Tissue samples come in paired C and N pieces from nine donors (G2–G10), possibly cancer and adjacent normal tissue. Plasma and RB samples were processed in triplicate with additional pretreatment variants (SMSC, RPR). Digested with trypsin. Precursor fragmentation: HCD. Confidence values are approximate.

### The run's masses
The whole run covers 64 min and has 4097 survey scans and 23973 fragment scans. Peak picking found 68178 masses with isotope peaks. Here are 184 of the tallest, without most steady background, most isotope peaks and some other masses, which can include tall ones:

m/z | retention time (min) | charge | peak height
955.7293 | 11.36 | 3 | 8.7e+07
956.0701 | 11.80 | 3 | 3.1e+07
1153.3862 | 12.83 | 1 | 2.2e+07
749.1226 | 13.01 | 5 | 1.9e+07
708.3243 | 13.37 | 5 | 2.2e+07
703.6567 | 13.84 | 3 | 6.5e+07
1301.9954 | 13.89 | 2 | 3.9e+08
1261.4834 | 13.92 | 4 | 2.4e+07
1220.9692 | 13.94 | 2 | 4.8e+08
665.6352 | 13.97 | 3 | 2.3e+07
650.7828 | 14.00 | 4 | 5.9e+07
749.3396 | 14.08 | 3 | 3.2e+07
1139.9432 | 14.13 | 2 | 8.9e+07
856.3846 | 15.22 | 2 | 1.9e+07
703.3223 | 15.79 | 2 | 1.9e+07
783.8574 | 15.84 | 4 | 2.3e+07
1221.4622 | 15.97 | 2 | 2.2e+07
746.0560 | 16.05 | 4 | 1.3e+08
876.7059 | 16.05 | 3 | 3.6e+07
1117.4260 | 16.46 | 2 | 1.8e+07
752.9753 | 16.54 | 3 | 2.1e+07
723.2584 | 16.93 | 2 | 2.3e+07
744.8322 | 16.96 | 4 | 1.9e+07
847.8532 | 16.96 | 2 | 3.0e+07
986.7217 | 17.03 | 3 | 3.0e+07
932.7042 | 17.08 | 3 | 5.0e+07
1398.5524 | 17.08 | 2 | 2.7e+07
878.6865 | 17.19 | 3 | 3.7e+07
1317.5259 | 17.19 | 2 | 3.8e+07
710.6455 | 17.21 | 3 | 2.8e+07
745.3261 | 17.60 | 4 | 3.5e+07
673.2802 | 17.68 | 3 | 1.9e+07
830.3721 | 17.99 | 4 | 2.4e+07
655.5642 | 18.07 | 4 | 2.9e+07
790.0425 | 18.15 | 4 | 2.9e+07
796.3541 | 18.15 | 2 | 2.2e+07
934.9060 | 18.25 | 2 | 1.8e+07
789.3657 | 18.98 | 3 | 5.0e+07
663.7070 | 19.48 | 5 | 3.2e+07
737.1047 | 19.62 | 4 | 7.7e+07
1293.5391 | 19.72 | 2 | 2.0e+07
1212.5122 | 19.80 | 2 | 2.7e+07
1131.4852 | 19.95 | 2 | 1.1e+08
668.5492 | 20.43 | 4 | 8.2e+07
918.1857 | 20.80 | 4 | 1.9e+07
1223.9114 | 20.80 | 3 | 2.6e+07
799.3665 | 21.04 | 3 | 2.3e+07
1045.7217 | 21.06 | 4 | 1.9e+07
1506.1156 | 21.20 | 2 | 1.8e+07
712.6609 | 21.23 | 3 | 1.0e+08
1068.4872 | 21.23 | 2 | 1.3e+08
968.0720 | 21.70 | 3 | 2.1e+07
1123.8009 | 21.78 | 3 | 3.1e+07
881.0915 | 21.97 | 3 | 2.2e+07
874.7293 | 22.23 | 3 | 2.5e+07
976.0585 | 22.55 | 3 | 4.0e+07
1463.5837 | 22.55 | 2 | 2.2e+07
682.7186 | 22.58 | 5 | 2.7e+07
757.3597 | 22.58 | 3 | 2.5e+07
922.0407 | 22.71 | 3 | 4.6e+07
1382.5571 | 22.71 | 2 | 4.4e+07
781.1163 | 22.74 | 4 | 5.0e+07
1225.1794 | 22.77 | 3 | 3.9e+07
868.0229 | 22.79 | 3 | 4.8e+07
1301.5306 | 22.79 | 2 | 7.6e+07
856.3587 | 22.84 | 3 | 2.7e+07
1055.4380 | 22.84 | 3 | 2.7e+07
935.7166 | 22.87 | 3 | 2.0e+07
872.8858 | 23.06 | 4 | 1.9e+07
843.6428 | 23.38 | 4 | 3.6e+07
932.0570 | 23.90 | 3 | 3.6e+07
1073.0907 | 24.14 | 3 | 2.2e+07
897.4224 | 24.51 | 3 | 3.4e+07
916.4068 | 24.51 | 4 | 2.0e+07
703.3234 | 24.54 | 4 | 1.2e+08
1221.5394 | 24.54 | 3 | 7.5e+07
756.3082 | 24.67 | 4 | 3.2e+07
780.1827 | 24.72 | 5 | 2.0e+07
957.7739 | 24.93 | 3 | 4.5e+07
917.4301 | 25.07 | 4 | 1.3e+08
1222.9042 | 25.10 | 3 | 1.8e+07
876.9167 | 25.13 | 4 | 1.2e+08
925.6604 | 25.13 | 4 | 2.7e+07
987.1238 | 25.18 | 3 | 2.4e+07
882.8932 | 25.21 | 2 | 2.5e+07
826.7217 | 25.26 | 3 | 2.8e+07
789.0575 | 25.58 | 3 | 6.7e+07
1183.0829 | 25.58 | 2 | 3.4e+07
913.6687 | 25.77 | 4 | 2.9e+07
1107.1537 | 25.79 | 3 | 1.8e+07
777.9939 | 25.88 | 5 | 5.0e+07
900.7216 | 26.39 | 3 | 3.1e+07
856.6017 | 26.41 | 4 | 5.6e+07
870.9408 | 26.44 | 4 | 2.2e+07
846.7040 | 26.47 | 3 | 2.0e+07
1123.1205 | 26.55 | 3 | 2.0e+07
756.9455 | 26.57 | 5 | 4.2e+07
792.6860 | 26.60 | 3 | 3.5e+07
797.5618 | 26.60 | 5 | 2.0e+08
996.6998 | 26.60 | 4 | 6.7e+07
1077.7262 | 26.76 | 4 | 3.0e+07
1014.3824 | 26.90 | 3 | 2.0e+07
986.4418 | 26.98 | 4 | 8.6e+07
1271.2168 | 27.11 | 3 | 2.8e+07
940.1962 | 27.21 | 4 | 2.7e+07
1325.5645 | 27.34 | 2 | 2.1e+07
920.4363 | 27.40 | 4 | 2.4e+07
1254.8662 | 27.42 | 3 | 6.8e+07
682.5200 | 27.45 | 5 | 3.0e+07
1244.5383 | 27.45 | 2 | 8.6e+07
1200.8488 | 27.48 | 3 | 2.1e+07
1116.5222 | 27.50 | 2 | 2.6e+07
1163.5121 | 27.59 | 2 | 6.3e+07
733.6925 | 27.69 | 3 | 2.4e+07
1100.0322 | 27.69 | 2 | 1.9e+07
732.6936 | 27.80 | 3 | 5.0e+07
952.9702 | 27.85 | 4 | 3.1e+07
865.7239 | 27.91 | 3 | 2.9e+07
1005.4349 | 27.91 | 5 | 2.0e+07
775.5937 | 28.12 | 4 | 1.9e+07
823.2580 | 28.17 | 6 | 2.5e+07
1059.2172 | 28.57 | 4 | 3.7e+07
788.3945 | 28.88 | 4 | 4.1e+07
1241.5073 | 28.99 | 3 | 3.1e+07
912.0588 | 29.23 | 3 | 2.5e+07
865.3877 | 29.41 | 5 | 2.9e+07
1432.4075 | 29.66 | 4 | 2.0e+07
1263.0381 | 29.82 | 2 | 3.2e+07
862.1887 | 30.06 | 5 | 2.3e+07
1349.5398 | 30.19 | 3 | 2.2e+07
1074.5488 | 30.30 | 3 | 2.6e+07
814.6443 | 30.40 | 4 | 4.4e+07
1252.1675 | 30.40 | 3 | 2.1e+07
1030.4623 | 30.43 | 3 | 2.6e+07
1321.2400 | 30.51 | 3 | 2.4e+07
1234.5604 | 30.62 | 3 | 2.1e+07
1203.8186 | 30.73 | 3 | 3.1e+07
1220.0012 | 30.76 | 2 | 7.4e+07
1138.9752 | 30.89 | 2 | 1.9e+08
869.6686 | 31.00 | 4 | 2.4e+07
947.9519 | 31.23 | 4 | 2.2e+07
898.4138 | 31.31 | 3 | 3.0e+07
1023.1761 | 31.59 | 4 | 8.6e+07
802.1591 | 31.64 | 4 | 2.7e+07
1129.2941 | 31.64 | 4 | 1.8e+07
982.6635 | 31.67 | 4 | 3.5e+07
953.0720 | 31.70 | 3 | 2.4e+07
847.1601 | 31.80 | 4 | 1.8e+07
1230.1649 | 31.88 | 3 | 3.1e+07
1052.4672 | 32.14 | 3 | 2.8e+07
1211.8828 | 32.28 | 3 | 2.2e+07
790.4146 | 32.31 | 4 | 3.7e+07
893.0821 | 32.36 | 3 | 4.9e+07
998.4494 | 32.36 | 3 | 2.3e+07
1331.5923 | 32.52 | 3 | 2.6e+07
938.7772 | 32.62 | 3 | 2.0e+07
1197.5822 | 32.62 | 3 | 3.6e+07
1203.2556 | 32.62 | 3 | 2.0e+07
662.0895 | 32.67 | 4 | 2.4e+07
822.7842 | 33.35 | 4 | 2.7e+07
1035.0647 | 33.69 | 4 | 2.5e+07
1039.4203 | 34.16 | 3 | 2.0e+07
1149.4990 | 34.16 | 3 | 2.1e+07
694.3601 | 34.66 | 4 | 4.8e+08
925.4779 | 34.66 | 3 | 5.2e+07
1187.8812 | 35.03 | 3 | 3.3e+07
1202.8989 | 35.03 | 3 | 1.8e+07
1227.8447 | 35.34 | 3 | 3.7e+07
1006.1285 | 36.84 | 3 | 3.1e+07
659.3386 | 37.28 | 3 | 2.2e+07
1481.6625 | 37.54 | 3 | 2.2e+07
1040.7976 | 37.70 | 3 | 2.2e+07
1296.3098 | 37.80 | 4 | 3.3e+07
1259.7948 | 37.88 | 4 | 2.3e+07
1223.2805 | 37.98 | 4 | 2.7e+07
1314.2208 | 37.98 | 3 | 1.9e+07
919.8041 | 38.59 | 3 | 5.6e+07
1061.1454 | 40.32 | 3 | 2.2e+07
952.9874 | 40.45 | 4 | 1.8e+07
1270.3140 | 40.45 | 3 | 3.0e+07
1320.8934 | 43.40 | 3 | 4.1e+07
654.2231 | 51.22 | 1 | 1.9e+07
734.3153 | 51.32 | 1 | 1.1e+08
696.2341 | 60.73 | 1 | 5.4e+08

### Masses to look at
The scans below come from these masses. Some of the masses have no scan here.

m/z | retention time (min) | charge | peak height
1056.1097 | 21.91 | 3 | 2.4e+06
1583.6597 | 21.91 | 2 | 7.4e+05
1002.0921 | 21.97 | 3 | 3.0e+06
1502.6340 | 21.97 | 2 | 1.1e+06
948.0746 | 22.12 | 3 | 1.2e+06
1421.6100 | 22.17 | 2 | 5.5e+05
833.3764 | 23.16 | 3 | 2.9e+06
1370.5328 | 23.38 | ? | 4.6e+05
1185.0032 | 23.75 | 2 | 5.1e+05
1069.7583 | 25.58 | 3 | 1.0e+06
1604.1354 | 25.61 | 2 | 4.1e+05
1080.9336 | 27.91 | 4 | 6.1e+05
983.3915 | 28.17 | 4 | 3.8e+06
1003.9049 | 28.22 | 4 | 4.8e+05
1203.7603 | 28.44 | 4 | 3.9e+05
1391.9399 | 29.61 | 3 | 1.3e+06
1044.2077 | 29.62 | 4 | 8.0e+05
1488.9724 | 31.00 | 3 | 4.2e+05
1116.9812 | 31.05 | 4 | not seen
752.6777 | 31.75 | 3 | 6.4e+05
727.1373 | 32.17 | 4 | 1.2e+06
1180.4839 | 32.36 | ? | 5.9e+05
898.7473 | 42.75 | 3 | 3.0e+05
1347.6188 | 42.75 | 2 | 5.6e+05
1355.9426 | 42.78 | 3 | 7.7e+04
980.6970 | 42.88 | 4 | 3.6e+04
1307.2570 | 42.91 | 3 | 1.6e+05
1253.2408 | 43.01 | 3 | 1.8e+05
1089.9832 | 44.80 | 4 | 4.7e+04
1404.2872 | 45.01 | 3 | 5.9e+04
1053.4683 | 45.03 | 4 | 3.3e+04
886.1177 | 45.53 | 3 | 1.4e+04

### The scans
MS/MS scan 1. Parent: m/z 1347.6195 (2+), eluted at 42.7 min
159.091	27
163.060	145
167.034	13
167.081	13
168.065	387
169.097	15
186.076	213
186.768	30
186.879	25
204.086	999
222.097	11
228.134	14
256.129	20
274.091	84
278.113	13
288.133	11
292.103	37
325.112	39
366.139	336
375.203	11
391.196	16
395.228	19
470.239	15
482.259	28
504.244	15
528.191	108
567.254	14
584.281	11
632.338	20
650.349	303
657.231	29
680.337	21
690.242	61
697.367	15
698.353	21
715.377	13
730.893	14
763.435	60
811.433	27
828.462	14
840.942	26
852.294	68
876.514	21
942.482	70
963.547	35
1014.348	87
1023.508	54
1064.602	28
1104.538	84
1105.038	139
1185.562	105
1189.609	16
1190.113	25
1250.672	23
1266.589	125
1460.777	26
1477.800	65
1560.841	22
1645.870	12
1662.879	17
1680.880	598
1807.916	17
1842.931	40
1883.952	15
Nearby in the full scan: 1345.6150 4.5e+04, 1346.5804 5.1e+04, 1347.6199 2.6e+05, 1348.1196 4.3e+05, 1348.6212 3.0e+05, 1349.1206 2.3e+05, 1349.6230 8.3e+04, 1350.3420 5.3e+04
Fragment matches: 395.23 (y3), 482.26 (y4), 650.35 (y6), 763.44 (y7), 876.51 (y8), 963.55 (y9), 1064.60 (y10), 1250.67 (y11), 228.13 (b2), 715.38 (b6), 828.46 (b7), 632.34 (y6-H2O), 584.28 (b5-H2O), 697.37 (b6-H2O), 698.35 (b6-NH3), 811.43 (b7-NH3), 168.07 (oxonium HexNAc-2H2O), 186.08 (oxonium HexNAc-H2O), 204.09 (oxonium HexNAc), 366.14 (oxonium HexHexNAc), 528.19 (oxonium Hex2HexNAc), 840.94 (Y1 2+), 942.48 (Y2 2+), 1023.51 (Y3 2+), 1104.54 (Y4 2+), 1185.56 (Y5 2+), 1477.80 (Y0), 1680.88 (Y1), 1883.95 (Y2), 169.10 (internal-PA), 256.13 (internal-PAS), 288.13 (internal-WT), 504.24 (internal-PASFT), 159.09 (Imm-W), 1105.04 (Y4 2+ M+1)
Ranking:
* LNWTSLLPASFTK carrying about 1216 Da of N-glycan of unsettled composition: 90%

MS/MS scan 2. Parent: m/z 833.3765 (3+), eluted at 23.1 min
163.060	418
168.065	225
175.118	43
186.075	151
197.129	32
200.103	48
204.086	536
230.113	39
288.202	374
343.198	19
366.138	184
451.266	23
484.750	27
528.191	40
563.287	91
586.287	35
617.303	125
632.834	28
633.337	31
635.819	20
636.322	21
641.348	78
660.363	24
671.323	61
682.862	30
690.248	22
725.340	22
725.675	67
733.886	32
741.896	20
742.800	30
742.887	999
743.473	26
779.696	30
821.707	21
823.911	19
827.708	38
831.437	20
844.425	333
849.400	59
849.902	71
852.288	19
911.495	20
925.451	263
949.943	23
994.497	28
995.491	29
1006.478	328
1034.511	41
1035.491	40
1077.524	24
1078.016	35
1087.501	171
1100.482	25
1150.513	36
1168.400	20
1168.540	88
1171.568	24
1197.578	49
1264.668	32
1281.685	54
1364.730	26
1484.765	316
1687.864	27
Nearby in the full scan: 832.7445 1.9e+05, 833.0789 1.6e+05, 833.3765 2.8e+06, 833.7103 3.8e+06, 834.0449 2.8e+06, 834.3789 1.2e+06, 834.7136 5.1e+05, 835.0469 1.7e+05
Fragment matches: 175.12 (y1), 288.20 (y2), 660.36 (y6), 831.44 (y8), 484.75 (y9 2+), 451.27 (b4), 994.50 (b10), 197.13 (b2-H2O), 168.07 (oxonium HexNAc-2H2O), 186.08 (oxonium HexNAc-H2O), 204.09 (oxonium HexNAc), 366.14 (oxonium HexHexNAc), 528.19 (oxonium Hex2HexNAc), 563.29 (Y2 3+), 617.30 (Y3 3+), 641.35 (Y0 2+), 671.32 (Y4 3+), 725.34 (Y5 3+), 742.89 (Y1 2+), 844.43 (Y2 2+), 925.45 (Y3 2+), 1006.48 (Y4 2+), 1087.50 (Y5 2+), 1281.69 (Y0), 1484.77 (Y1), 1687.86 (Y2)
Ranking:
* ITVHGN[Glycan:HexNAc2Hex5]GSLDIR: 90%

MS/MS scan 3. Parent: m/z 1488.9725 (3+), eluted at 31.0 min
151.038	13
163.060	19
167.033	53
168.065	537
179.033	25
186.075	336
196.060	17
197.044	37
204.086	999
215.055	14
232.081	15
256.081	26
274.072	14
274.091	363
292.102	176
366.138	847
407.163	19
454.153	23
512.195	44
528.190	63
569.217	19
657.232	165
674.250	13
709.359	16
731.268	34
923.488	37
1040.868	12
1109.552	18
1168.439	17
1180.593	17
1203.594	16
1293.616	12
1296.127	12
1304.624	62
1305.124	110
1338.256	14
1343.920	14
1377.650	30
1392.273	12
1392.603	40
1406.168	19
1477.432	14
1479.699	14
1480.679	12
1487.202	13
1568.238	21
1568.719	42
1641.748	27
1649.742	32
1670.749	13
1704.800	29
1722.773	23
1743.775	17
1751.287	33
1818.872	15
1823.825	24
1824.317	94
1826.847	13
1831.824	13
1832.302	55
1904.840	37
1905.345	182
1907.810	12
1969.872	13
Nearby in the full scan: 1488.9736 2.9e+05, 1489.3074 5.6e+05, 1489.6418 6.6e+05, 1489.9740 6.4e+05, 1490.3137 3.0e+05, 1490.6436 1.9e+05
Fragment matches: 709.36 (y6), 923.49 (y8), 1109.55 (y10), 1180.59 (y11), 1704.80 (y16), 168.07 (oxonium HexNAc-2H2O), 186.08 (oxonium HexNAc-H2O), 204.09 (oxonium HexNAc), 274.09 (oxonium NeuAc-H2O), 292.10 (oxonium NeuAc), 366.14 (oxonium HexHexNAc), 512.20 (oxonium HexHexNAcFuc), 528.19 (oxonium Hex2HexNAc), 657.23 (oxonium HexHexNAcNeuAc), 1304.62 (Y1 2+), 1377.65 (Y1+Fuc 2+), 1406.17 (Y2 2+), 1487.20 (Y3 2+), 1305.12 (Y1 2+ M+1)
Ranking:
* GN[Glycan:HexNAc4Hex5Fuc1NeuAc1]TTTLISENGHAADTLTATNFR: 90%

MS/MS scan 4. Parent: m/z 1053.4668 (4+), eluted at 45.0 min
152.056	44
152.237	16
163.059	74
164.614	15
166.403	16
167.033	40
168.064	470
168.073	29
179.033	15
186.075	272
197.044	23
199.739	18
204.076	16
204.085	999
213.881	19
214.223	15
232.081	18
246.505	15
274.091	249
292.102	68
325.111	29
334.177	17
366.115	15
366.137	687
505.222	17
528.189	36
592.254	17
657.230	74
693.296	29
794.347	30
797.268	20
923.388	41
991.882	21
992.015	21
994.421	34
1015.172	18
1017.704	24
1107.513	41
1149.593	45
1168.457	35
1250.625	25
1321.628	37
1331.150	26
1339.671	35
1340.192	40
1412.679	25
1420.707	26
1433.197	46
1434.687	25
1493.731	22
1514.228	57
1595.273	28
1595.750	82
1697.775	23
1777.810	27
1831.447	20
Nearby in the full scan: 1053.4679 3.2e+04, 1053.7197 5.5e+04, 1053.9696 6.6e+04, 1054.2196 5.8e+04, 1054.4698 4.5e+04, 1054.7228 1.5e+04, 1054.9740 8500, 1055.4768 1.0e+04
Fragment matches: 505.22 (y4), 592.25 (y5), 693.30 (y6), 794.35 (y7), 923.39 (y8), 994.42 (y9), 1107.51 (y10), 1321.63 (y12), 1420.71 (y13), 168.06 (oxonium HexNAc-2H2O), 186.08 (oxonium HexNAc-H2O), 204.09 (oxonium HexNAc), 274.09 (oxonium NeuAc-H2O), 292.10 (oxonium NeuAc), 366.14 (oxonium HexHexNAc), 528.19 (oxonium Hex2HexNAc), 657.23 (oxonium HexHexNAcNeuAc), 1250.63 (Y2 2+), 1412.68 (Y4 2+)
Ranking:
* FVN[Glycan:HexNAc5Hex5NeuAc1]VTIVTILAETTSDNEK: 90%

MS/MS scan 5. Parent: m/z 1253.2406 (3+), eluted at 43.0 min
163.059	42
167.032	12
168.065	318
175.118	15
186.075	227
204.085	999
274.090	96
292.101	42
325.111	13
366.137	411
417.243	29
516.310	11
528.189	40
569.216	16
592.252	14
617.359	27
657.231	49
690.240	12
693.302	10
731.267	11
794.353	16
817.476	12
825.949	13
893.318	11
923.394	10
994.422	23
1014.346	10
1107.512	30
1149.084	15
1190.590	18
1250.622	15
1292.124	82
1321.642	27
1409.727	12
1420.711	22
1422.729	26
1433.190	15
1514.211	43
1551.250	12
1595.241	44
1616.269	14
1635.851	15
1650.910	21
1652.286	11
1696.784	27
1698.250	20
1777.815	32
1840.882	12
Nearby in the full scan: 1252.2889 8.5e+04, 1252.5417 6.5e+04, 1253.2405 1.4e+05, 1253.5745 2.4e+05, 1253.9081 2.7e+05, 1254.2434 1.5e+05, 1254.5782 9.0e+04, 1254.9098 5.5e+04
Fragment matches: 592.25 (y5), 693.30 (y6), 794.35 (y7), 923.39 (y8), 994.42 (y9), 1107.51 (y10), 1321.64 (y12), 1420.71 (y13), 168.07 (oxonium HexNAc-2H2O), 186.08 (oxonium HexNAc-H2O), 204.09 (oxonium HexNAc), 366.14 (oxonium HexHexNAc), 528.19 (oxonium Hex2HexNAc), 1149.08 (Y1 2+), 1250.62 (Y2 2+)
Ranking:
* FVNVTIVTILAETTSDNEK, glycosylated (about 1664 Da of glycan, composition uncertain): 90%

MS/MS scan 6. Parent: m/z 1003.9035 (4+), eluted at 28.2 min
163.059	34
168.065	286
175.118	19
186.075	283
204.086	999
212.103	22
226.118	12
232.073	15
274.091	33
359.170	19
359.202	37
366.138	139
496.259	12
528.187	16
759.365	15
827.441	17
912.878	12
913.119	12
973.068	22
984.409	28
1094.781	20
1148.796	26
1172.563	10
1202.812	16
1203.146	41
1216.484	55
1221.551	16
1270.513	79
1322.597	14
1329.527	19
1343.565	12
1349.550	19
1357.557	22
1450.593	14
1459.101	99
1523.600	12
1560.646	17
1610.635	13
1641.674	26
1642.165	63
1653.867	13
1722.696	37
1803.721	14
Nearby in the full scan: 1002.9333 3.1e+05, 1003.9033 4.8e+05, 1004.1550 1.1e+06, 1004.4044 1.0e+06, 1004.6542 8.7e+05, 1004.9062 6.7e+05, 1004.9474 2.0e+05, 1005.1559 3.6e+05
Fragment matches: 175.12 (y1), 359.20 (y3), 496.26 (y4), 984.41 (y8), 1329.53 (y11), 1523.60 (y13), 1610.64 (y14), 912.88 (y16 2+), 232.07 (b2), 1270.51 (b22 2+), 168.07 (oxonium HexNAc-2H2O), 186.08 (oxonium HexNAc-H2O), 204.09 (oxonium HexNAc), 366.14 (oxonium HexHexNAc), 528.19 (oxonium Hex2HexNAc), 973.07 (Y1 3+), 1094.78 (Y3 3+), 1148.80 (Y4 3+), 1202.81 (Y5 3+), 1357.56 (Y0 2+), 1459.10 (Y1 2+), 1560.65 (Y2 2+), 1641.67 (Y3 2+), 1722.70 (Y4 2+), 1803.72 (Y5 2+), 212.10 (internal-PN), 226.12 (internal-QP), 359.17 (internal-PNF), 1203.15 (Y5 3+ M+1), 1642.17 (Y3 2+ M+1)
Ranking:
* C[Carbamidomethyl]APNFWN[Glycan:HexNAc4Hex3]LTSGHGC[Carbamidomethyl]QPC[Carbamidomethyl]AC[Carbamidomethyl]HPSR: 90%

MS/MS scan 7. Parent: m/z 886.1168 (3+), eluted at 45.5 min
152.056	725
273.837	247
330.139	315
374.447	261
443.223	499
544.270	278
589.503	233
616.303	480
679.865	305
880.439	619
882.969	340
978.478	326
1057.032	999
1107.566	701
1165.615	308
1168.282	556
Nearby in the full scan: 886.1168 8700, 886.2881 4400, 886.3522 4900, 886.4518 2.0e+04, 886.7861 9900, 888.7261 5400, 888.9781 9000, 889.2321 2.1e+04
Fragment matches: 616.30 (y6), 1057.03 (y19 2+), 1107.57 (y20 2+), 330.14 (b4), 443.22 (b5), 544.27 (b6), 880.44 (prec-NH3 3+)
Ranking:
* GGNTLTGLALNYIFENSFKPEAGSR: 60%
* something else: 40%

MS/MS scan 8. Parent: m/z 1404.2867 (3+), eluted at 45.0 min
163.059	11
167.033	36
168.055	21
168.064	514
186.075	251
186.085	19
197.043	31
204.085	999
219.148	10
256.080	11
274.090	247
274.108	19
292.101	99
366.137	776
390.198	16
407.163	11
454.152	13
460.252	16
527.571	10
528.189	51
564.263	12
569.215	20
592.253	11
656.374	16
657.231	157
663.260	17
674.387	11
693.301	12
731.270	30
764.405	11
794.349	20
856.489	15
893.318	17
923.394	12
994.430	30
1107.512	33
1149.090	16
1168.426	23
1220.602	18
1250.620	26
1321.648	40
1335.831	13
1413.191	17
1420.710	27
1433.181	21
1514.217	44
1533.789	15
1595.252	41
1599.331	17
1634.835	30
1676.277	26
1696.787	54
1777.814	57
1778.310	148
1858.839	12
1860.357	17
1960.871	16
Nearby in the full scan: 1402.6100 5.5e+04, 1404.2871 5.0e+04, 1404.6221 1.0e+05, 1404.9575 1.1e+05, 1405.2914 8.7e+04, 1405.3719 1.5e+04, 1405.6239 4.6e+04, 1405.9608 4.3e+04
Fragment matches: 390.20 (y3), 592.25 (y5), 693.30 (y6), 794.35 (y7), 923.39 (y8), 994.43 (y9), 1107.51 (y10), 1220.60 (y11), 1321.65 (y12), 1420.71 (y13), 1533.79 (y14), 1634.84 (y15), 460.25 (b4), 674.39 (b6), 656.37 (b6-H2O), 856.49 (b8-H2O), 219.15 (a2), 168.06 (oxonium HexNAc-2H2O), 186.08 (oxonium HexNAc-H2O), 204.09 (oxonium HexNAc), 274.09 (oxonium NeuAc-H2O), 292.10 (oxonium NeuAc), 366.14 (oxonium HexHexNAc), 528.19 (oxonium Hex2HexNAc), 657.23 (oxonium HexHexNAcNeuAc), 1149.09 (Y1 2+), 1250.62 (Y2 2+)
Ranking:
* FVN[Glycan:HexNAc5Hex5NeuAc1]VTIVTILAETTSDNEK: 90%

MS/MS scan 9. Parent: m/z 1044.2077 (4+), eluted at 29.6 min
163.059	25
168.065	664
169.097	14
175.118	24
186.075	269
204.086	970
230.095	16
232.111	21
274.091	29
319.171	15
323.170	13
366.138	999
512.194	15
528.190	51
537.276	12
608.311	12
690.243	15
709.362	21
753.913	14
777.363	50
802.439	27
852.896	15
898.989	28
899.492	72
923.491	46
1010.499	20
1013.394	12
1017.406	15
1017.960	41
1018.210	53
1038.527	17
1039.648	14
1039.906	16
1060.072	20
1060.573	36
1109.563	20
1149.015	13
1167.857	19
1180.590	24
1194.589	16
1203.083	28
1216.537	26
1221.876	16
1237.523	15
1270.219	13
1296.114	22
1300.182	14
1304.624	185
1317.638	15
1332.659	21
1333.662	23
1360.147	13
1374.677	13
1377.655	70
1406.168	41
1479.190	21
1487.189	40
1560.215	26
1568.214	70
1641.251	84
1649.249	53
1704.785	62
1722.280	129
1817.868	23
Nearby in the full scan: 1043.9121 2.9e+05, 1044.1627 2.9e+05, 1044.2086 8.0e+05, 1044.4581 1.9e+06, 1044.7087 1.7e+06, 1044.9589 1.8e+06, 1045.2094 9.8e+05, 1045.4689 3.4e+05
Fragment matches: 175.12 (y1), 537.28 (y4), 608.31 (y5), 709.36 (y6), 923.49 (y8), 1038.53 (y9), 1109.56 (y10), 1180.59 (y11), 1317.64 (y12), 1374.68 (y13), 1704.79 (y16), 852.90 (y16 2+), 1817.87 (y17), 168.07 (oxonium HexNAc-2H2O), 186.08 (oxonium HexNAc-H2O), 204.09 (oxonium HexNAc), 366.14 (oxonium HexHexNAc), 512.19 (oxonium HexHexNAcFuc), 528.19 (oxonium Hex2HexNAc), 1203.08 (Y0 2+), 1304.62 (Y1 2+), 1377.66 (Y1+Fuc 2+), 1406.17 (Y2 2+), 1479.19 (Y2+Fuc 2+), 1487.19 (Y3 2+), 1568.21 (Y4 2+), 1649.25 (Y5 2+)
Ranking:
* GN[Glycan:HexNAc4Hex5Fuc1]TTTLISENGHAADTLTATNFR: 90%

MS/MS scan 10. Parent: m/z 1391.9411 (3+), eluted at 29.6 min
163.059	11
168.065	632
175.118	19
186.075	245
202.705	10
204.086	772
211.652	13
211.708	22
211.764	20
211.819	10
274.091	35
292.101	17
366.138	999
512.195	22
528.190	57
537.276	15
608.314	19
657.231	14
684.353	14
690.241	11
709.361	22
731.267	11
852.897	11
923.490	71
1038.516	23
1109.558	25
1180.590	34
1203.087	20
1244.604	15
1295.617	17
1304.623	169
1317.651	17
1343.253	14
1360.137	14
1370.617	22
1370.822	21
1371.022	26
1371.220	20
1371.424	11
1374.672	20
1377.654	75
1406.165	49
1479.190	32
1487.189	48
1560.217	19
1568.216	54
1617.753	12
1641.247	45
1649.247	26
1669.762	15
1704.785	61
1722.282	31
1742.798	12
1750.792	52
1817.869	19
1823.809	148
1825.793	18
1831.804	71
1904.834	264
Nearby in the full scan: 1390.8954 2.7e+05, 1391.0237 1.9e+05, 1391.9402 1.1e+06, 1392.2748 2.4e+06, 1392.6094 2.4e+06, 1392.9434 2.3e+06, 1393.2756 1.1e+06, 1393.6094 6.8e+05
Fragment matches: 175.12 (y1), 537.28 (y4), 608.31 (y5), 709.36 (y6), 923.49 (y8), 1038.52 (y9), 1109.56 (y10), 1180.59 (y11), 1317.65 (y12), 1374.67 (y13), 1617.75 (y15), 1704.79 (y16), 852.90 (y16 2+), 1817.87 (y17), 684.35 (b7-NH3), 168.07 (oxonium HexNAc-2H2O), 186.08 (oxonium HexNAc-H2O), 204.09 (oxonium HexNAc), 366.14 (oxonium HexHexNAc), 512.20 (oxonium HexHexNAcFuc), 528.19 (oxonium Hex2HexNAc), 1203.09 (Y0 2+), 1304.62 (Y1 2+), 1377.65 (Y1+Fuc 2+), 1406.17 (Y2 2+), 1479.19 (Y2+Fuc 2+), 1487.19 (Y3 2+), 1568.22 (Y4 2+), 1649.25 (Y5 2+)
Ranking:
* GNTTTLISENGHAADTLTATNFR carrying about 1769 Da of N-glycan of unsettled composition: 90%

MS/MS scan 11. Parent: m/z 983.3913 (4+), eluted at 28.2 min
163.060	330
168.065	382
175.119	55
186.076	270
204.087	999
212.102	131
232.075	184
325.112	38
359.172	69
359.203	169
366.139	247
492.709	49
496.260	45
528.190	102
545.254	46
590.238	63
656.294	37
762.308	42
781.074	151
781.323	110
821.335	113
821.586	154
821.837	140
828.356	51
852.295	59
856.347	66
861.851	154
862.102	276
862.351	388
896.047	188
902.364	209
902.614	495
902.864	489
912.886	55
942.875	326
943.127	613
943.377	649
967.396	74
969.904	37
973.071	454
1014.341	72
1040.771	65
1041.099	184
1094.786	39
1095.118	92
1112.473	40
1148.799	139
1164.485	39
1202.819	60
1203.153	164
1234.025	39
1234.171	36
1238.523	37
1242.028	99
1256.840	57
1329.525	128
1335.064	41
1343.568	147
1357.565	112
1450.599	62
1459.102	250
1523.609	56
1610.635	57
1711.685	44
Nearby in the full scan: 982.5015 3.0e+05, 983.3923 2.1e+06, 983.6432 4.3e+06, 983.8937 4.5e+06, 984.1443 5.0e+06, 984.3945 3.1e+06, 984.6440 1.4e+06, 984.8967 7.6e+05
Fragment matches: 175.12 (y1), 359.20 (y3), 496.26 (y4), 656.29 (y5), 492.71 (y8 2+), 1112.47 (y9), 1329.53 (y11), 1523.61 (y13), 762.31 (y13 2+), 1610.64 (y14), 1711.69 (y15), 856.35 (y15 2+), 912.89 (y16 2+), 969.90 (y17 2+), 1242.03 (y21 2+), 828.36 (y21 3+), 232.08 (b2), 590.24 (b5), 168.07 (oxonium HexNAc-2H2O), 186.08 (oxonium HexNAc-H2O), 204.09 (oxonium HexNAc), 366.14 (oxonium HexHexNAc), 528.19 (oxonium Hex2HexNAc), 821.34 (Y3 4+), 861.85 (Y4 4+), 902.36 (Y5 4+), 973.07 (Y1 3+), 1040.77 (Y2 3+), 1094.79 (Y3 3+), 1148.80 (Y4 3+), 1202.82 (Y5 3+), 1357.57 (Y0 2+), 1459.10 (Y1 2+), 212.10 (internal-PN), 359.17 (internal-PNF), 545.25 (internal-PNFW), 821.59 (Y3 4+ M+1), 821.84 (Y3 4+ M+2), 862.10 (Y4 4+ M+1), 862.35 (Y4 4+ M+2), 902.61 (Y5 4+ M+1), 902.86 (Y5 4+ M+2), 1041.10 (Y2 3+ M+1), 1095.12 (Y3 3+ M+1), 1203.15 (Y5 3+ M+1)
Ranking:
* C[Carbamidomethyl]APNFWN[Glycan:HexNAc2Hex5]LTSGHGC[Carbamidomethyl]QPC[Carbamidomethyl]AC[Carbamidomethyl]HPSR: 90%

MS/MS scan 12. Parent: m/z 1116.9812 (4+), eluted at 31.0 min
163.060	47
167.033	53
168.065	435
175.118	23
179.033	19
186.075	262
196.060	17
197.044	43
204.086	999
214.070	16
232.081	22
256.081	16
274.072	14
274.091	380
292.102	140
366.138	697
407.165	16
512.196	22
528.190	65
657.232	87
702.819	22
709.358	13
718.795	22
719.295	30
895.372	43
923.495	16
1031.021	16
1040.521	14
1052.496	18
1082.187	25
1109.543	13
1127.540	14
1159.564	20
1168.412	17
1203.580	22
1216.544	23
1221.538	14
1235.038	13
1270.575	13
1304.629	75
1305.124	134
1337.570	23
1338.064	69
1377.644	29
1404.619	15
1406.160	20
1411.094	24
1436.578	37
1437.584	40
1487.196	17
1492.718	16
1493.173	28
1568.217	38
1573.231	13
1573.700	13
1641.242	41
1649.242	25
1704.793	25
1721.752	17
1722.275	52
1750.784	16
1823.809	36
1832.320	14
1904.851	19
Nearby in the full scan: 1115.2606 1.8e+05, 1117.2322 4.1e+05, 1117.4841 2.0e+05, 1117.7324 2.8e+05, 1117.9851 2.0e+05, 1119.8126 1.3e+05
Fragment matches: 175.12 (y1), 709.36 (y6), 923.50 (y8), 1109.54 (y10), 1704.79 (y16), 168.07 (oxonium HexNAc-2H2O), 186.08 (oxonium HexNAc-H2O), 204.09 (oxonium HexNAc), 274.09 (oxonium NeuAc-H2O), 292.10 (oxonium NeuAc), 366.14 (oxonium HexHexNAc), 512.20 (oxonium HexHexNAcFuc), 528.19 (oxonium Hex2HexNAc), 657.23 (oxonium HexHexNAcNeuAc), 1304.63 (Y1 2+), 1377.64 (Y1+Fuc 2+), 1406.16 (Y2 2+), 1487.20 (Y3 2+), 1568.22 (Y4 2+), 1649.24 (Y5 2+), 1305.12 (Y1 2+ M+1)
Ranking:
* GN[Glycan:HexNAc4Hex5Fuc1NeuAc1]TTTLISENGHAADTLTATNFR: 90%

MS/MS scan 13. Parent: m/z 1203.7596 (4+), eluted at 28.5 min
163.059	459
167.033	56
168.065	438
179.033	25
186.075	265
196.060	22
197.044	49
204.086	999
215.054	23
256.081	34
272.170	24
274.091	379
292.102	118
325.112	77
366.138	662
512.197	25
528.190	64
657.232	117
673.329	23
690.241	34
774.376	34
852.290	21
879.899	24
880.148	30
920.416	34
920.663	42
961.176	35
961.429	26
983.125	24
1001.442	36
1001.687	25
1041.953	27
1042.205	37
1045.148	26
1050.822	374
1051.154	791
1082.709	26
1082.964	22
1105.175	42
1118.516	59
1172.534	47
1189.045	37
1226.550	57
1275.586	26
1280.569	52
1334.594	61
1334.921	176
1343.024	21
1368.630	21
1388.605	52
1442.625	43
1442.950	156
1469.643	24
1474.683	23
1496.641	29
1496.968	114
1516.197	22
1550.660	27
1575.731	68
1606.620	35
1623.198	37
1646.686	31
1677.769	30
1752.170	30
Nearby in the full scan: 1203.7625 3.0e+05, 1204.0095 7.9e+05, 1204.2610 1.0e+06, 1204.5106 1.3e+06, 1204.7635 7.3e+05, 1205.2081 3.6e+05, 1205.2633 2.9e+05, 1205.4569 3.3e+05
Fragment matches: nothing assigned
Ranking: none found

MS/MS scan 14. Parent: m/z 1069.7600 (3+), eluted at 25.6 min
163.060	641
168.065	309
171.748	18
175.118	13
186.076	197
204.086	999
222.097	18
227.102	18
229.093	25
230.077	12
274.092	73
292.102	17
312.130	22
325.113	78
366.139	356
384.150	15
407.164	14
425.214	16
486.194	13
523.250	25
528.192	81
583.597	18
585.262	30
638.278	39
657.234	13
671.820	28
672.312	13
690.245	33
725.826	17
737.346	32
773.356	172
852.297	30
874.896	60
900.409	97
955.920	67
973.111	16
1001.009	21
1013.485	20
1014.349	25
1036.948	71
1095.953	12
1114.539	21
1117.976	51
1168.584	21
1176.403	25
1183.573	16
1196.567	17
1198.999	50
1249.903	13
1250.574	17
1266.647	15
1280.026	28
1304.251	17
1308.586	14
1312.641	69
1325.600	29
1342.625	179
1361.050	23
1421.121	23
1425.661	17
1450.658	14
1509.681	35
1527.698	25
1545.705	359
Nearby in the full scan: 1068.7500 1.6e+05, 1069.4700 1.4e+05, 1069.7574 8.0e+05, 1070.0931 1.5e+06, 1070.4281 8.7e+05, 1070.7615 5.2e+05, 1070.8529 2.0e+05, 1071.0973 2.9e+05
Fragment matches: 523.25 (y4), 638.28 (y5), 737.35 (y6), 900.41 (y7), 1013.49 (y8), 1114.54 (y9), 229.09 (b2), 312.13 (b3-H2O), 425.21 (b4-H2O), 168.07 (oxonium HexNAc-2H2O), 186.08 (oxonium HexNAc-H2O), 204.09 (oxonium HexNAc), 366.14 (oxonium HexHexNAc), 528.19 (oxonium Hex2HexNAc), 583.60 (Y2 3+), 671.82 (Y0 2+), 773.36 (Y1 2+), 874.90 (Y2 2+), 955.92 (Y3 2+), 1036.95 (Y4 2+), 1117.98 (Y5 2+), 1342.63 (Y0), 1545.71 (Y1), 230.08 (internal-DN)
Ranking:
* NNTIYVDNFDK, glycosylated (about 1865 Da of glycan, composition uncertain): 90%

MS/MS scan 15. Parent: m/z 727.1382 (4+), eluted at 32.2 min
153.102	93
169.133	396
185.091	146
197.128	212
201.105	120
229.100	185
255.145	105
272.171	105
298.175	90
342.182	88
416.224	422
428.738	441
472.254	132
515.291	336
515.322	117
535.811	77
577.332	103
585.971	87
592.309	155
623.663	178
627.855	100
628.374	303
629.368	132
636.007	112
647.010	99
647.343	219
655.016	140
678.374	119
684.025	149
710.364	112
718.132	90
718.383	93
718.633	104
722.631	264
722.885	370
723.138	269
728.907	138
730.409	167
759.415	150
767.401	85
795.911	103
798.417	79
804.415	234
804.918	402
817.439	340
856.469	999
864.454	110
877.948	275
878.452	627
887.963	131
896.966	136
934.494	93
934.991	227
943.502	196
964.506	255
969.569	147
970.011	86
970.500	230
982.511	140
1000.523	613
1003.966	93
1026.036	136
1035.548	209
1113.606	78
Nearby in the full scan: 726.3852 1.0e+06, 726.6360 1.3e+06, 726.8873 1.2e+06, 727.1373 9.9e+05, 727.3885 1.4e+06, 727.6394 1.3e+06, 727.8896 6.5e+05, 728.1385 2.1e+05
Fragment matches: 272.17 (y2), 416.22 (y4), 515.29 (y5), 628.37 (y6), 759.42 (y7), 856.47 (y8), 428.74 (y8 2+), 943.50 (y9), 472.25 (y9 2+), 1000.52 (y10), 1113.61 (y11), 197.13 (b2), 298.18 (b3), 969.57 (b9), 535.81 (b10 2+), 896.97 (b18 2+), 255.15 (y2-NH3), 982.51 (y10-H2O), 577.33 (b11-H2O 2+), 627.86 (b12-H2O 2+), 678.37 (b13-H2O 2+), 728.91 (b14-H2O 2+), 887.96 (b18-H2O 2+), 169.13 (a2), 722.63 (prec-H2O 4+), 722.89 (prec-NH3 4+), 185.09 (internal-SP), 201.11 (internal-PM-CO), 229.10 (internal-PM), 342.18 (internal-PMI), 723.14 (prec-NH3 4+ M+1)
Ranking:
* PVTVTRTTITTTTTSSSGLGSPMIVGSPR: 90%

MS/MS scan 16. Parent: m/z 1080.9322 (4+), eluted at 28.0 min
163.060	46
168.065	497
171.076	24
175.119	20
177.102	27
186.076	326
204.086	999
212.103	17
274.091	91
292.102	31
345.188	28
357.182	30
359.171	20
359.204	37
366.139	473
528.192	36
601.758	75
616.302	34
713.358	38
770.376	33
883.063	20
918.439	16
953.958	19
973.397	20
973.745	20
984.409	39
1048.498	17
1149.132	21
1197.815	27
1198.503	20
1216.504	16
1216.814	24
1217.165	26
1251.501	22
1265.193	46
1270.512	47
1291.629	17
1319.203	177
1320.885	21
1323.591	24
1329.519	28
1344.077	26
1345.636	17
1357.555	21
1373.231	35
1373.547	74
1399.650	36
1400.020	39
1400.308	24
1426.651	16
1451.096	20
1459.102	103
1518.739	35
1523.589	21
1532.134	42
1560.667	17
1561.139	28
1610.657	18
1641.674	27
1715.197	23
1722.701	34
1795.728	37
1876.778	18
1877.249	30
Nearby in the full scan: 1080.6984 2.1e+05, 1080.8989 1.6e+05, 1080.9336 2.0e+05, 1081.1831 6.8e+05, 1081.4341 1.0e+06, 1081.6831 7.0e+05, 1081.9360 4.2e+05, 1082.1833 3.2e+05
Fragment matches: 175.12 (y1), 359.20 (y3), 984.41 (y8), 1329.52 (y11), 1523.59 (y13), 1610.66 (y14), 1270.51 (b22 2+), 168.07 (oxonium HexNAc-2H2O), 186.08 (oxonium HexNAc-H2O), 204.09 (oxonium HexNAc), 366.14 (oxonium HexHexNAc), 528.19 (oxonium Hex2HexNAc), 1357.56 (Y0 2+), 1459.10 (Y1 2+), 1532.13 (Y1+Fuc 2+), 1560.67 (Y2 2+), 1641.67 (Y3 2+), 1722.70 (Y4 2+), 212.10 (internal-PN), 359.17 (internal-PNF)
Ranking:
* C[Carbamidomethyl]APNFWNLTSGHGC[Carbamidomethyl]QPC[Carbamidomethyl]AC[Carbamidomethyl]HPSR plus an N-glycan near 1607 Da; its composition is open: 90%

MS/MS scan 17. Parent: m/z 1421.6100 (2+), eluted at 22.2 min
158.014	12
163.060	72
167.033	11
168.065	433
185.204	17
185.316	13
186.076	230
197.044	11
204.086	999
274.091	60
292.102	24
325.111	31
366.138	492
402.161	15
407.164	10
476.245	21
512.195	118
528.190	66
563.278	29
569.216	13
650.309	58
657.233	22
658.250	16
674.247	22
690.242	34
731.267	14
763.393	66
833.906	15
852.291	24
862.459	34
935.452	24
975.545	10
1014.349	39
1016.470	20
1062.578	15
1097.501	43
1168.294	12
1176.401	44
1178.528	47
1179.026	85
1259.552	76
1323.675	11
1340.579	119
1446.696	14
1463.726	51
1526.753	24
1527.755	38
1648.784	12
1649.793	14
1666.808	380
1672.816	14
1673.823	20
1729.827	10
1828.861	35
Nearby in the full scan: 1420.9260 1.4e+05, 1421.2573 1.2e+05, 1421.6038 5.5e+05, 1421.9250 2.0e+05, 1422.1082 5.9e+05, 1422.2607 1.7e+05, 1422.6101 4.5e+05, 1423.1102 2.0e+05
Fragment matches: 476.25 (y4), 563.28 (y5), 650.31 (y6), 763.39 (y7), 862.46 (y8), 975.55 (y9), 1062.58 (y10), 402.16 (b4), 168.07 (oxonium HexNAc-2H2O), 186.08 (oxonium HexNAc-H2O), 204.09 (oxonium HexNAc), 366.14 (oxonium HexHexNAc), 528.19 (oxonium Hex2HexNAc), 833.91 (Y1 2+), 935.45 (Y2 2+), 1016.47 (Y3 2+), 1097.50 (Y4 2+), 1178.53 (Y5 2+), 1463.73 (Y0), 1666.81 (Y1), 1179.03 (Y5 2+ M+1)
Ranking:
* SENASLVLSSSNQK, glycosylated (about 1378 Da of glycan, composition uncertain): 90%

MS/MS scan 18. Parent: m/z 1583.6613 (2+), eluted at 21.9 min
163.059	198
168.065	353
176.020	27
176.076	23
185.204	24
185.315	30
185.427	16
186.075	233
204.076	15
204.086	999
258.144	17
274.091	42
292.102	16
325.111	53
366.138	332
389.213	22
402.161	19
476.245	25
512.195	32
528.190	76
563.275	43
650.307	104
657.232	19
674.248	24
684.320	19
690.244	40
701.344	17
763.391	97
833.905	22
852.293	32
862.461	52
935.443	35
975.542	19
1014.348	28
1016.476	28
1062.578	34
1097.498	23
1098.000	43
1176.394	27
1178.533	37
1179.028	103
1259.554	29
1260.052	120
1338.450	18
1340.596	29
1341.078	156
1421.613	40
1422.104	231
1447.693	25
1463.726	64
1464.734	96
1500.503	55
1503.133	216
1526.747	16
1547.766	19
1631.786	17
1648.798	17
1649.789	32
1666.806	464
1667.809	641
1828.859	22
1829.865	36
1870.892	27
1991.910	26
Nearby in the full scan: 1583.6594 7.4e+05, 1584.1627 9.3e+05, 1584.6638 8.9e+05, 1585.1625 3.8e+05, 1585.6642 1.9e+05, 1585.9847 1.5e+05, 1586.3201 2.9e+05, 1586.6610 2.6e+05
Fragment matches: 389.21 (y3), 476.25 (y4), 563.28 (y5), 650.31 (y6), 763.39 (y7), 862.46 (y8), 975.54 (y9), 1062.58 (y10), 402.16 (b4), 701.34 (b7), 258.14 (y2-NH3), 684.32 (b7-NH3), 168.07 (oxonium HexNAc-2H2O), 186.08 (oxonium HexNAc-H2O), 204.09 (oxonium HexNAc), 366.14 (oxonium HexHexNAc), 528.19 (oxonium Hex2HexNAc), 833.91 (Y1 2+), 935.44 (Y2 2+), 1016.48 (Y3 2+), 1097.50 (Y4 2+), 1178.53 (Y5 2+), 1463.73 (Y0), 1666.81 (Y1), 1098.00 (Y4 2+ M+1), 1464.73 (Y0 M+1), 1667.81 (Y1 M+1)
Ranking:
* SENASLVLSSSNQK carrying about 1703 Da of N-glycan of unsettled composition: 90%

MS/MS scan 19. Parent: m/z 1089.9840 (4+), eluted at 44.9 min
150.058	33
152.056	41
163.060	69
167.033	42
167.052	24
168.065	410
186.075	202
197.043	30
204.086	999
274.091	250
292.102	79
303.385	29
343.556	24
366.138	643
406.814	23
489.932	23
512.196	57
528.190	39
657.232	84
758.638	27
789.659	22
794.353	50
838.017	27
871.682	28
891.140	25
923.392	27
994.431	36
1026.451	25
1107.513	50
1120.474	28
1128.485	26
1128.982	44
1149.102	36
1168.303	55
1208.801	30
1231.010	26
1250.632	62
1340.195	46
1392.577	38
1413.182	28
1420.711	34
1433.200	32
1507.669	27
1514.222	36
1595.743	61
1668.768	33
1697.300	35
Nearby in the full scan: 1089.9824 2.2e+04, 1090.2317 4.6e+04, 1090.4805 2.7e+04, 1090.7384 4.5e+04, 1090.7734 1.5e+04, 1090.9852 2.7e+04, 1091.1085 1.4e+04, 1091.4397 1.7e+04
Fragment matches: nothing assigned
Ranking: no confident match

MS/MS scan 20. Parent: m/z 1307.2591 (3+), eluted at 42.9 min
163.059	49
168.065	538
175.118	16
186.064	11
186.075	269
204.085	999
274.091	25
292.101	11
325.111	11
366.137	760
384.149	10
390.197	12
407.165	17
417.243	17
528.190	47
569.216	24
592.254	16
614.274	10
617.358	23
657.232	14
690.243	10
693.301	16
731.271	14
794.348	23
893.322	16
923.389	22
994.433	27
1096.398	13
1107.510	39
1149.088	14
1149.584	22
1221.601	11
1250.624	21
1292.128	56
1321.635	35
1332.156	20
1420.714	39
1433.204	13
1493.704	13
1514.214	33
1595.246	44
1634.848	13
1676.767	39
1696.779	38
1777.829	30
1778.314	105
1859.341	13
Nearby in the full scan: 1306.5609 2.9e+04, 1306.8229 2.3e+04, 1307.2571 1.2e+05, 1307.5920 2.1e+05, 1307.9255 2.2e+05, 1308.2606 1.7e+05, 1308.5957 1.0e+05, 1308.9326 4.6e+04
Fragment matches: 390.20 (y3), 592.25 (y5), 693.30 (y6), 794.35 (y7), 923.39 (y8), 994.43 (y9), 1107.51 (y10), 1321.64 (y12), 1420.71 (y13), 1634.85 (y15), 168.07 (oxonium HexNAc-2H2O), 186.08 (oxonium HexNAc-H2O), 204.09 (oxonium HexNAc), 366.14 (oxonium HexHexNAc), 528.19 (oxonium Hex2HexNAc), 1149.09 (Y1 2+), 1250.62 (Y2 2+), 1493.70 (Y5 2+), 1149.58 (Y1 2+ M+1)
Ranking:
* FVNVTIVTILAETTSDNEK with an N-glycan of about 1826 Da, composition not settled: 90%

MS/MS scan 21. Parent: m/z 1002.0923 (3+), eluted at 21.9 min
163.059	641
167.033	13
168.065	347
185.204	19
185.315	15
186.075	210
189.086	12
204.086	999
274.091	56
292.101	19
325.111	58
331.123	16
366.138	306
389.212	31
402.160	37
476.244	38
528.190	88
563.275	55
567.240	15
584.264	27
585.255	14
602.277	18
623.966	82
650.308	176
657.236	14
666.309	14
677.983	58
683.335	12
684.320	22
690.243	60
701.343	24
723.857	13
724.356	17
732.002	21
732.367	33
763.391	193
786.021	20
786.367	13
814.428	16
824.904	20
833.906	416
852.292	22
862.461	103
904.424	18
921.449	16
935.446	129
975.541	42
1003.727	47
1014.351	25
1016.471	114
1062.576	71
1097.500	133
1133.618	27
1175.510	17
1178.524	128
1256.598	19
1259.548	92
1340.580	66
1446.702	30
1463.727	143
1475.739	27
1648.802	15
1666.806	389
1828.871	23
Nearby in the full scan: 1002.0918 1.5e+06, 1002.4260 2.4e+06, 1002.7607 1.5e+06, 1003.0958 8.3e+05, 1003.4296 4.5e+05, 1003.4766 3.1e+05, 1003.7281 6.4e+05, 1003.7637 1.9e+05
Fragment matches: 389.21 (y3), 476.24 (y4), 563.28 (y5), 650.31 (y6), 763.39 (y7), 862.46 (y8), 975.54 (y9), 1062.58 (y10), 1133.62 (y11), 331.12 (b3), 402.16 (b4), 602.28 (b6), 701.34 (b7), 814.43 (b8), 584.26 (b6-H2O), 683.34 (b7-H2O), 684.32 (b7-NH3), 189.09 (a2), 168.07 (oxonium HexNAc-2H2O), 186.08 (oxonium HexNAc-H2O), 204.09 (oxonium HexNAc), 366.14 (oxonium HexHexNAc), 528.19 (oxonium Hex2HexNAc), 623.97 (Y2 3+), 677.98 (Y3 3+), 732.00 (Y4 3+), 732.37 (Y0 2+), 786.02 (Y5 3+), 833.91 (Y1 2+), 935.45 (Y2 2+), 1016.47 (Y3 2+), 1097.50 (Y4 2+), 1178.52 (Y5 2+), 1463.73 (Y0), 1666.81 (Y1)
Ranking:
* SENASLVLSSSNQK plus an N-glycan near 1541 Da; its composition is open: 90%

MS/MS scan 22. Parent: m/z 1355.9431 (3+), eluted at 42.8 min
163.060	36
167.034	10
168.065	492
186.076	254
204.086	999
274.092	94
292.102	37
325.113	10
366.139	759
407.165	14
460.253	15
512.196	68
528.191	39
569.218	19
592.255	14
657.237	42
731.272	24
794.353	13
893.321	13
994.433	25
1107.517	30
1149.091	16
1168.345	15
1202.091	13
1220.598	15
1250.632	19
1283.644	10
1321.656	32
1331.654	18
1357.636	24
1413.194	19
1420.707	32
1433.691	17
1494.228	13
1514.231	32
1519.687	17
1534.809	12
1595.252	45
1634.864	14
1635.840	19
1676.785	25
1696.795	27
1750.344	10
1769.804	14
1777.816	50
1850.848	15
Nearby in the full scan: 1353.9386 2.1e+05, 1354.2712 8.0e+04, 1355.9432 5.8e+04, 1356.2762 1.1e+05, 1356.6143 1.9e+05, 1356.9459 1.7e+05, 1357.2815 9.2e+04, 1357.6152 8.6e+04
Fragment matches: 592.26 (y5), 794.35 (y7), 994.43 (y9), 1107.52 (y10), 1220.60 (y11), 1321.66 (y12), 1420.71 (y13), 1634.86 (y15), 460.25 (b4), 168.07 (oxonium HexNAc-2H2O), 186.08 (oxonium HexNAc-H2O), 204.09 (oxonium HexNAc), 366.14 (oxonium HexHexNAc), 512.20 (oxonium HexHexNAcFuc), 528.19 (oxonium Hex2HexNAc), 1149.09 (Y1 2+), 1250.63 (Y2 2+), 1331.65 (Y3 2+)
Ranking:
* FVNVTIVTILAETTSDNEK with an N-glycan of about 1972 Da, composition not settled: 90%

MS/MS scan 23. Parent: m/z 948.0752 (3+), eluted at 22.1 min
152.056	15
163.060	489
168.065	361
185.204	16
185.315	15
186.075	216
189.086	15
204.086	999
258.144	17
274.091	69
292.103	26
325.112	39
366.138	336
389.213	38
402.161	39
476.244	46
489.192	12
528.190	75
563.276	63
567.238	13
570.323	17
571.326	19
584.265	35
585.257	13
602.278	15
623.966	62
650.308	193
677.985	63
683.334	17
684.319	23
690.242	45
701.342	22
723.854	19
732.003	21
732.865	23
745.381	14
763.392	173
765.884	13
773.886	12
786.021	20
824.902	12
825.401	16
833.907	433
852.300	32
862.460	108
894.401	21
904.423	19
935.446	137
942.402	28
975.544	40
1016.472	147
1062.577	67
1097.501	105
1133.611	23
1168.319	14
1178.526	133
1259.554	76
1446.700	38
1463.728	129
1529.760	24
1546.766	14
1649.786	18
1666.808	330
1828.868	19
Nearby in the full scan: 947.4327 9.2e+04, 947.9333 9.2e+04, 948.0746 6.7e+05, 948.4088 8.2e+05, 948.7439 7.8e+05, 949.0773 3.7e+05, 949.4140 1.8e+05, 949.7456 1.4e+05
Fragment matches: 389.21 (y3), 476.24 (y4), 563.28 (y5), 650.31 (y6), 763.39 (y7), 862.46 (y8), 975.54 (y9), 1062.58 (y10), 1133.61 (y11), 402.16 (b4), 489.19 (b5), 602.28 (b6), 701.34 (b7), 258.14 (y2-NH3), 745.38 (y7-H2O), 584.27 (b6-H2O), 683.33 (b7-H2O), 684.32 (b7-NH3), 189.09 (a2), 168.07 (oxonium HexNAc-2H2O), 186.08 (oxonium HexNAc-H2O), 204.09 (oxonium HexNAc), 366.14 (oxonium HexHexNAc), 528.19 (oxonium Hex2HexNAc), 623.97 (Y2 3+), 677.99 (Y3 3+), 732.00 (Y4 3+), 786.02 (Y5 3+), 833.91 (Y1 2+), 935.45 (Y2 2+), 1016.47 (Y3 2+), 1097.50 (Y4 2+), 1178.53 (Y5 2+), 1463.73 (Y0), 1666.81 (Y1)
Ranking:
* SENASLVLSSSNQK carrying about 1378 Da of N-glycan of unsettled composition: 90%

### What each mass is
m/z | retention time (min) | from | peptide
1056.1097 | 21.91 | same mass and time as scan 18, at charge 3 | SENASLVLSSSNQK plus an N-glycan near 1703 Da; its composition is open
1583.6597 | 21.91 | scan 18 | SENASLVLSSSNQK with an N-glycan of about 1703 Da, composition not settled
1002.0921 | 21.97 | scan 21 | SENASLVLSSSNQK plus an N-glycan near 1541 Da; its composition is open
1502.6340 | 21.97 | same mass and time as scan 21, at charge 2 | SENASLVLSSSNQK with an N-glycan of about 1541 Da, composition not settled
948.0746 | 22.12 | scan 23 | SENASLVLSSSNQK with an N-glycan of about 1378 Da, composition not settled
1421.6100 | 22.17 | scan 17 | SENASLVLSSSNQK carrying about 1378 Da of N-glycan of unsettled composition
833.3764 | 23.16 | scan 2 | ITVHGN[Glycan:HexNAc2Hex5]GSLDIR
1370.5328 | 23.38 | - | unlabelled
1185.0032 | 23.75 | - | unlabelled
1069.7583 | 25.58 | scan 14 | NNTIYVDNFDK carrying about 1865 Da of N-glycan of unsettled composition
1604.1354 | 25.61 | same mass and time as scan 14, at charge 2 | NNTIYVDNFDK, glycosylated (about 1865 Da of glycan, composition uncertain)
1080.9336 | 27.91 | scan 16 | C[Carbamidomethyl]APNFWNLTSGHGC[Carbamidomethyl]QPC[Carbamidomethyl]AC[Carbamidomethyl]HPSR, glycosylated (about 1607 Da of glycan, composition uncertain)
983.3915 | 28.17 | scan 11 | C[Carbamidomethyl]APNFWN[Glycan:HexNAc2Hex5]LTSGHGC[Carbamidomethyl]QPC[Carbamidomethyl]AC[Carbamidomethyl]HPSR
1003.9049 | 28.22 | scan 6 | C[Carbamidomethyl]APNFWN[Glycan:HexNAc4Hex3]LTSGHGC[Carbamidomethyl]QPC[Carbamidomethyl]AC[Carbamidomethyl]HPSR
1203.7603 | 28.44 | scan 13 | unlabelled
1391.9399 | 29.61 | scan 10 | GNTTTLISENGHAADTLTATNFR plus an N-glycan near 1769 Da; its composition is open
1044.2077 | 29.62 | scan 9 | GN[Glycan:HexNAc4Hex5Fuc1]TTTLISENGHAADTLTATNFR
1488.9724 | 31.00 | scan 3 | GN[Glycan:HexNAc4Hex5Fuc1NeuAc1]TTTLISENGHAADTLTATNFR
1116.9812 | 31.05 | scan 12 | GN[Glycan:HexNAc4Hex5Fuc1NeuAc1]TTTLISENGHAADTLTATNFR
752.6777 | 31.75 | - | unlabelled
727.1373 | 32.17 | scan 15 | PVTVTRTTITTTTTSSSGLGSPMIVGSPR
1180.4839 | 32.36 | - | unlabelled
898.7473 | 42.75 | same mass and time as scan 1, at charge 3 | LNWTSLLPASFTK carrying about 1216 Da of N-glycan of unsettled composition
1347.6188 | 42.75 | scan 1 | LNWTSLLPASFTK plus an N-glycan near 1216 Da; its composition is open
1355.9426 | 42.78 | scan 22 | FVNVTIVTILAETTSDNEK, glycosylated (about 1972 Da of glycan, composition uncertain)
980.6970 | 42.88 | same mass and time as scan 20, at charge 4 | FVNVTIVTILAETTSDNEK with an N-glycan of about 1826 Da, composition not settled
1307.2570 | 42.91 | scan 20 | FVNVTIVTILAETTSDNEK with an N-glycan of about 1826 Da, composition not settled
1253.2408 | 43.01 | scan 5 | FVNVTIVTILAETTSDNEK with an N-glycan of about 1664 Da, composition not settled
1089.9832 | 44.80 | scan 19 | unlabelled
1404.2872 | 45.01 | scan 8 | FVN[Glycan:HexNAc5Hex5NeuAc1]VTIVTILAETTSDNEK
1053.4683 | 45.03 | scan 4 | FVN[Glycan:HexNAc5Hex5NeuAc1]VTIVTILAETTSDNEK
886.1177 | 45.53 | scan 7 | GGNTLTGLALNYIFENSFKPEAGSR (uncertain)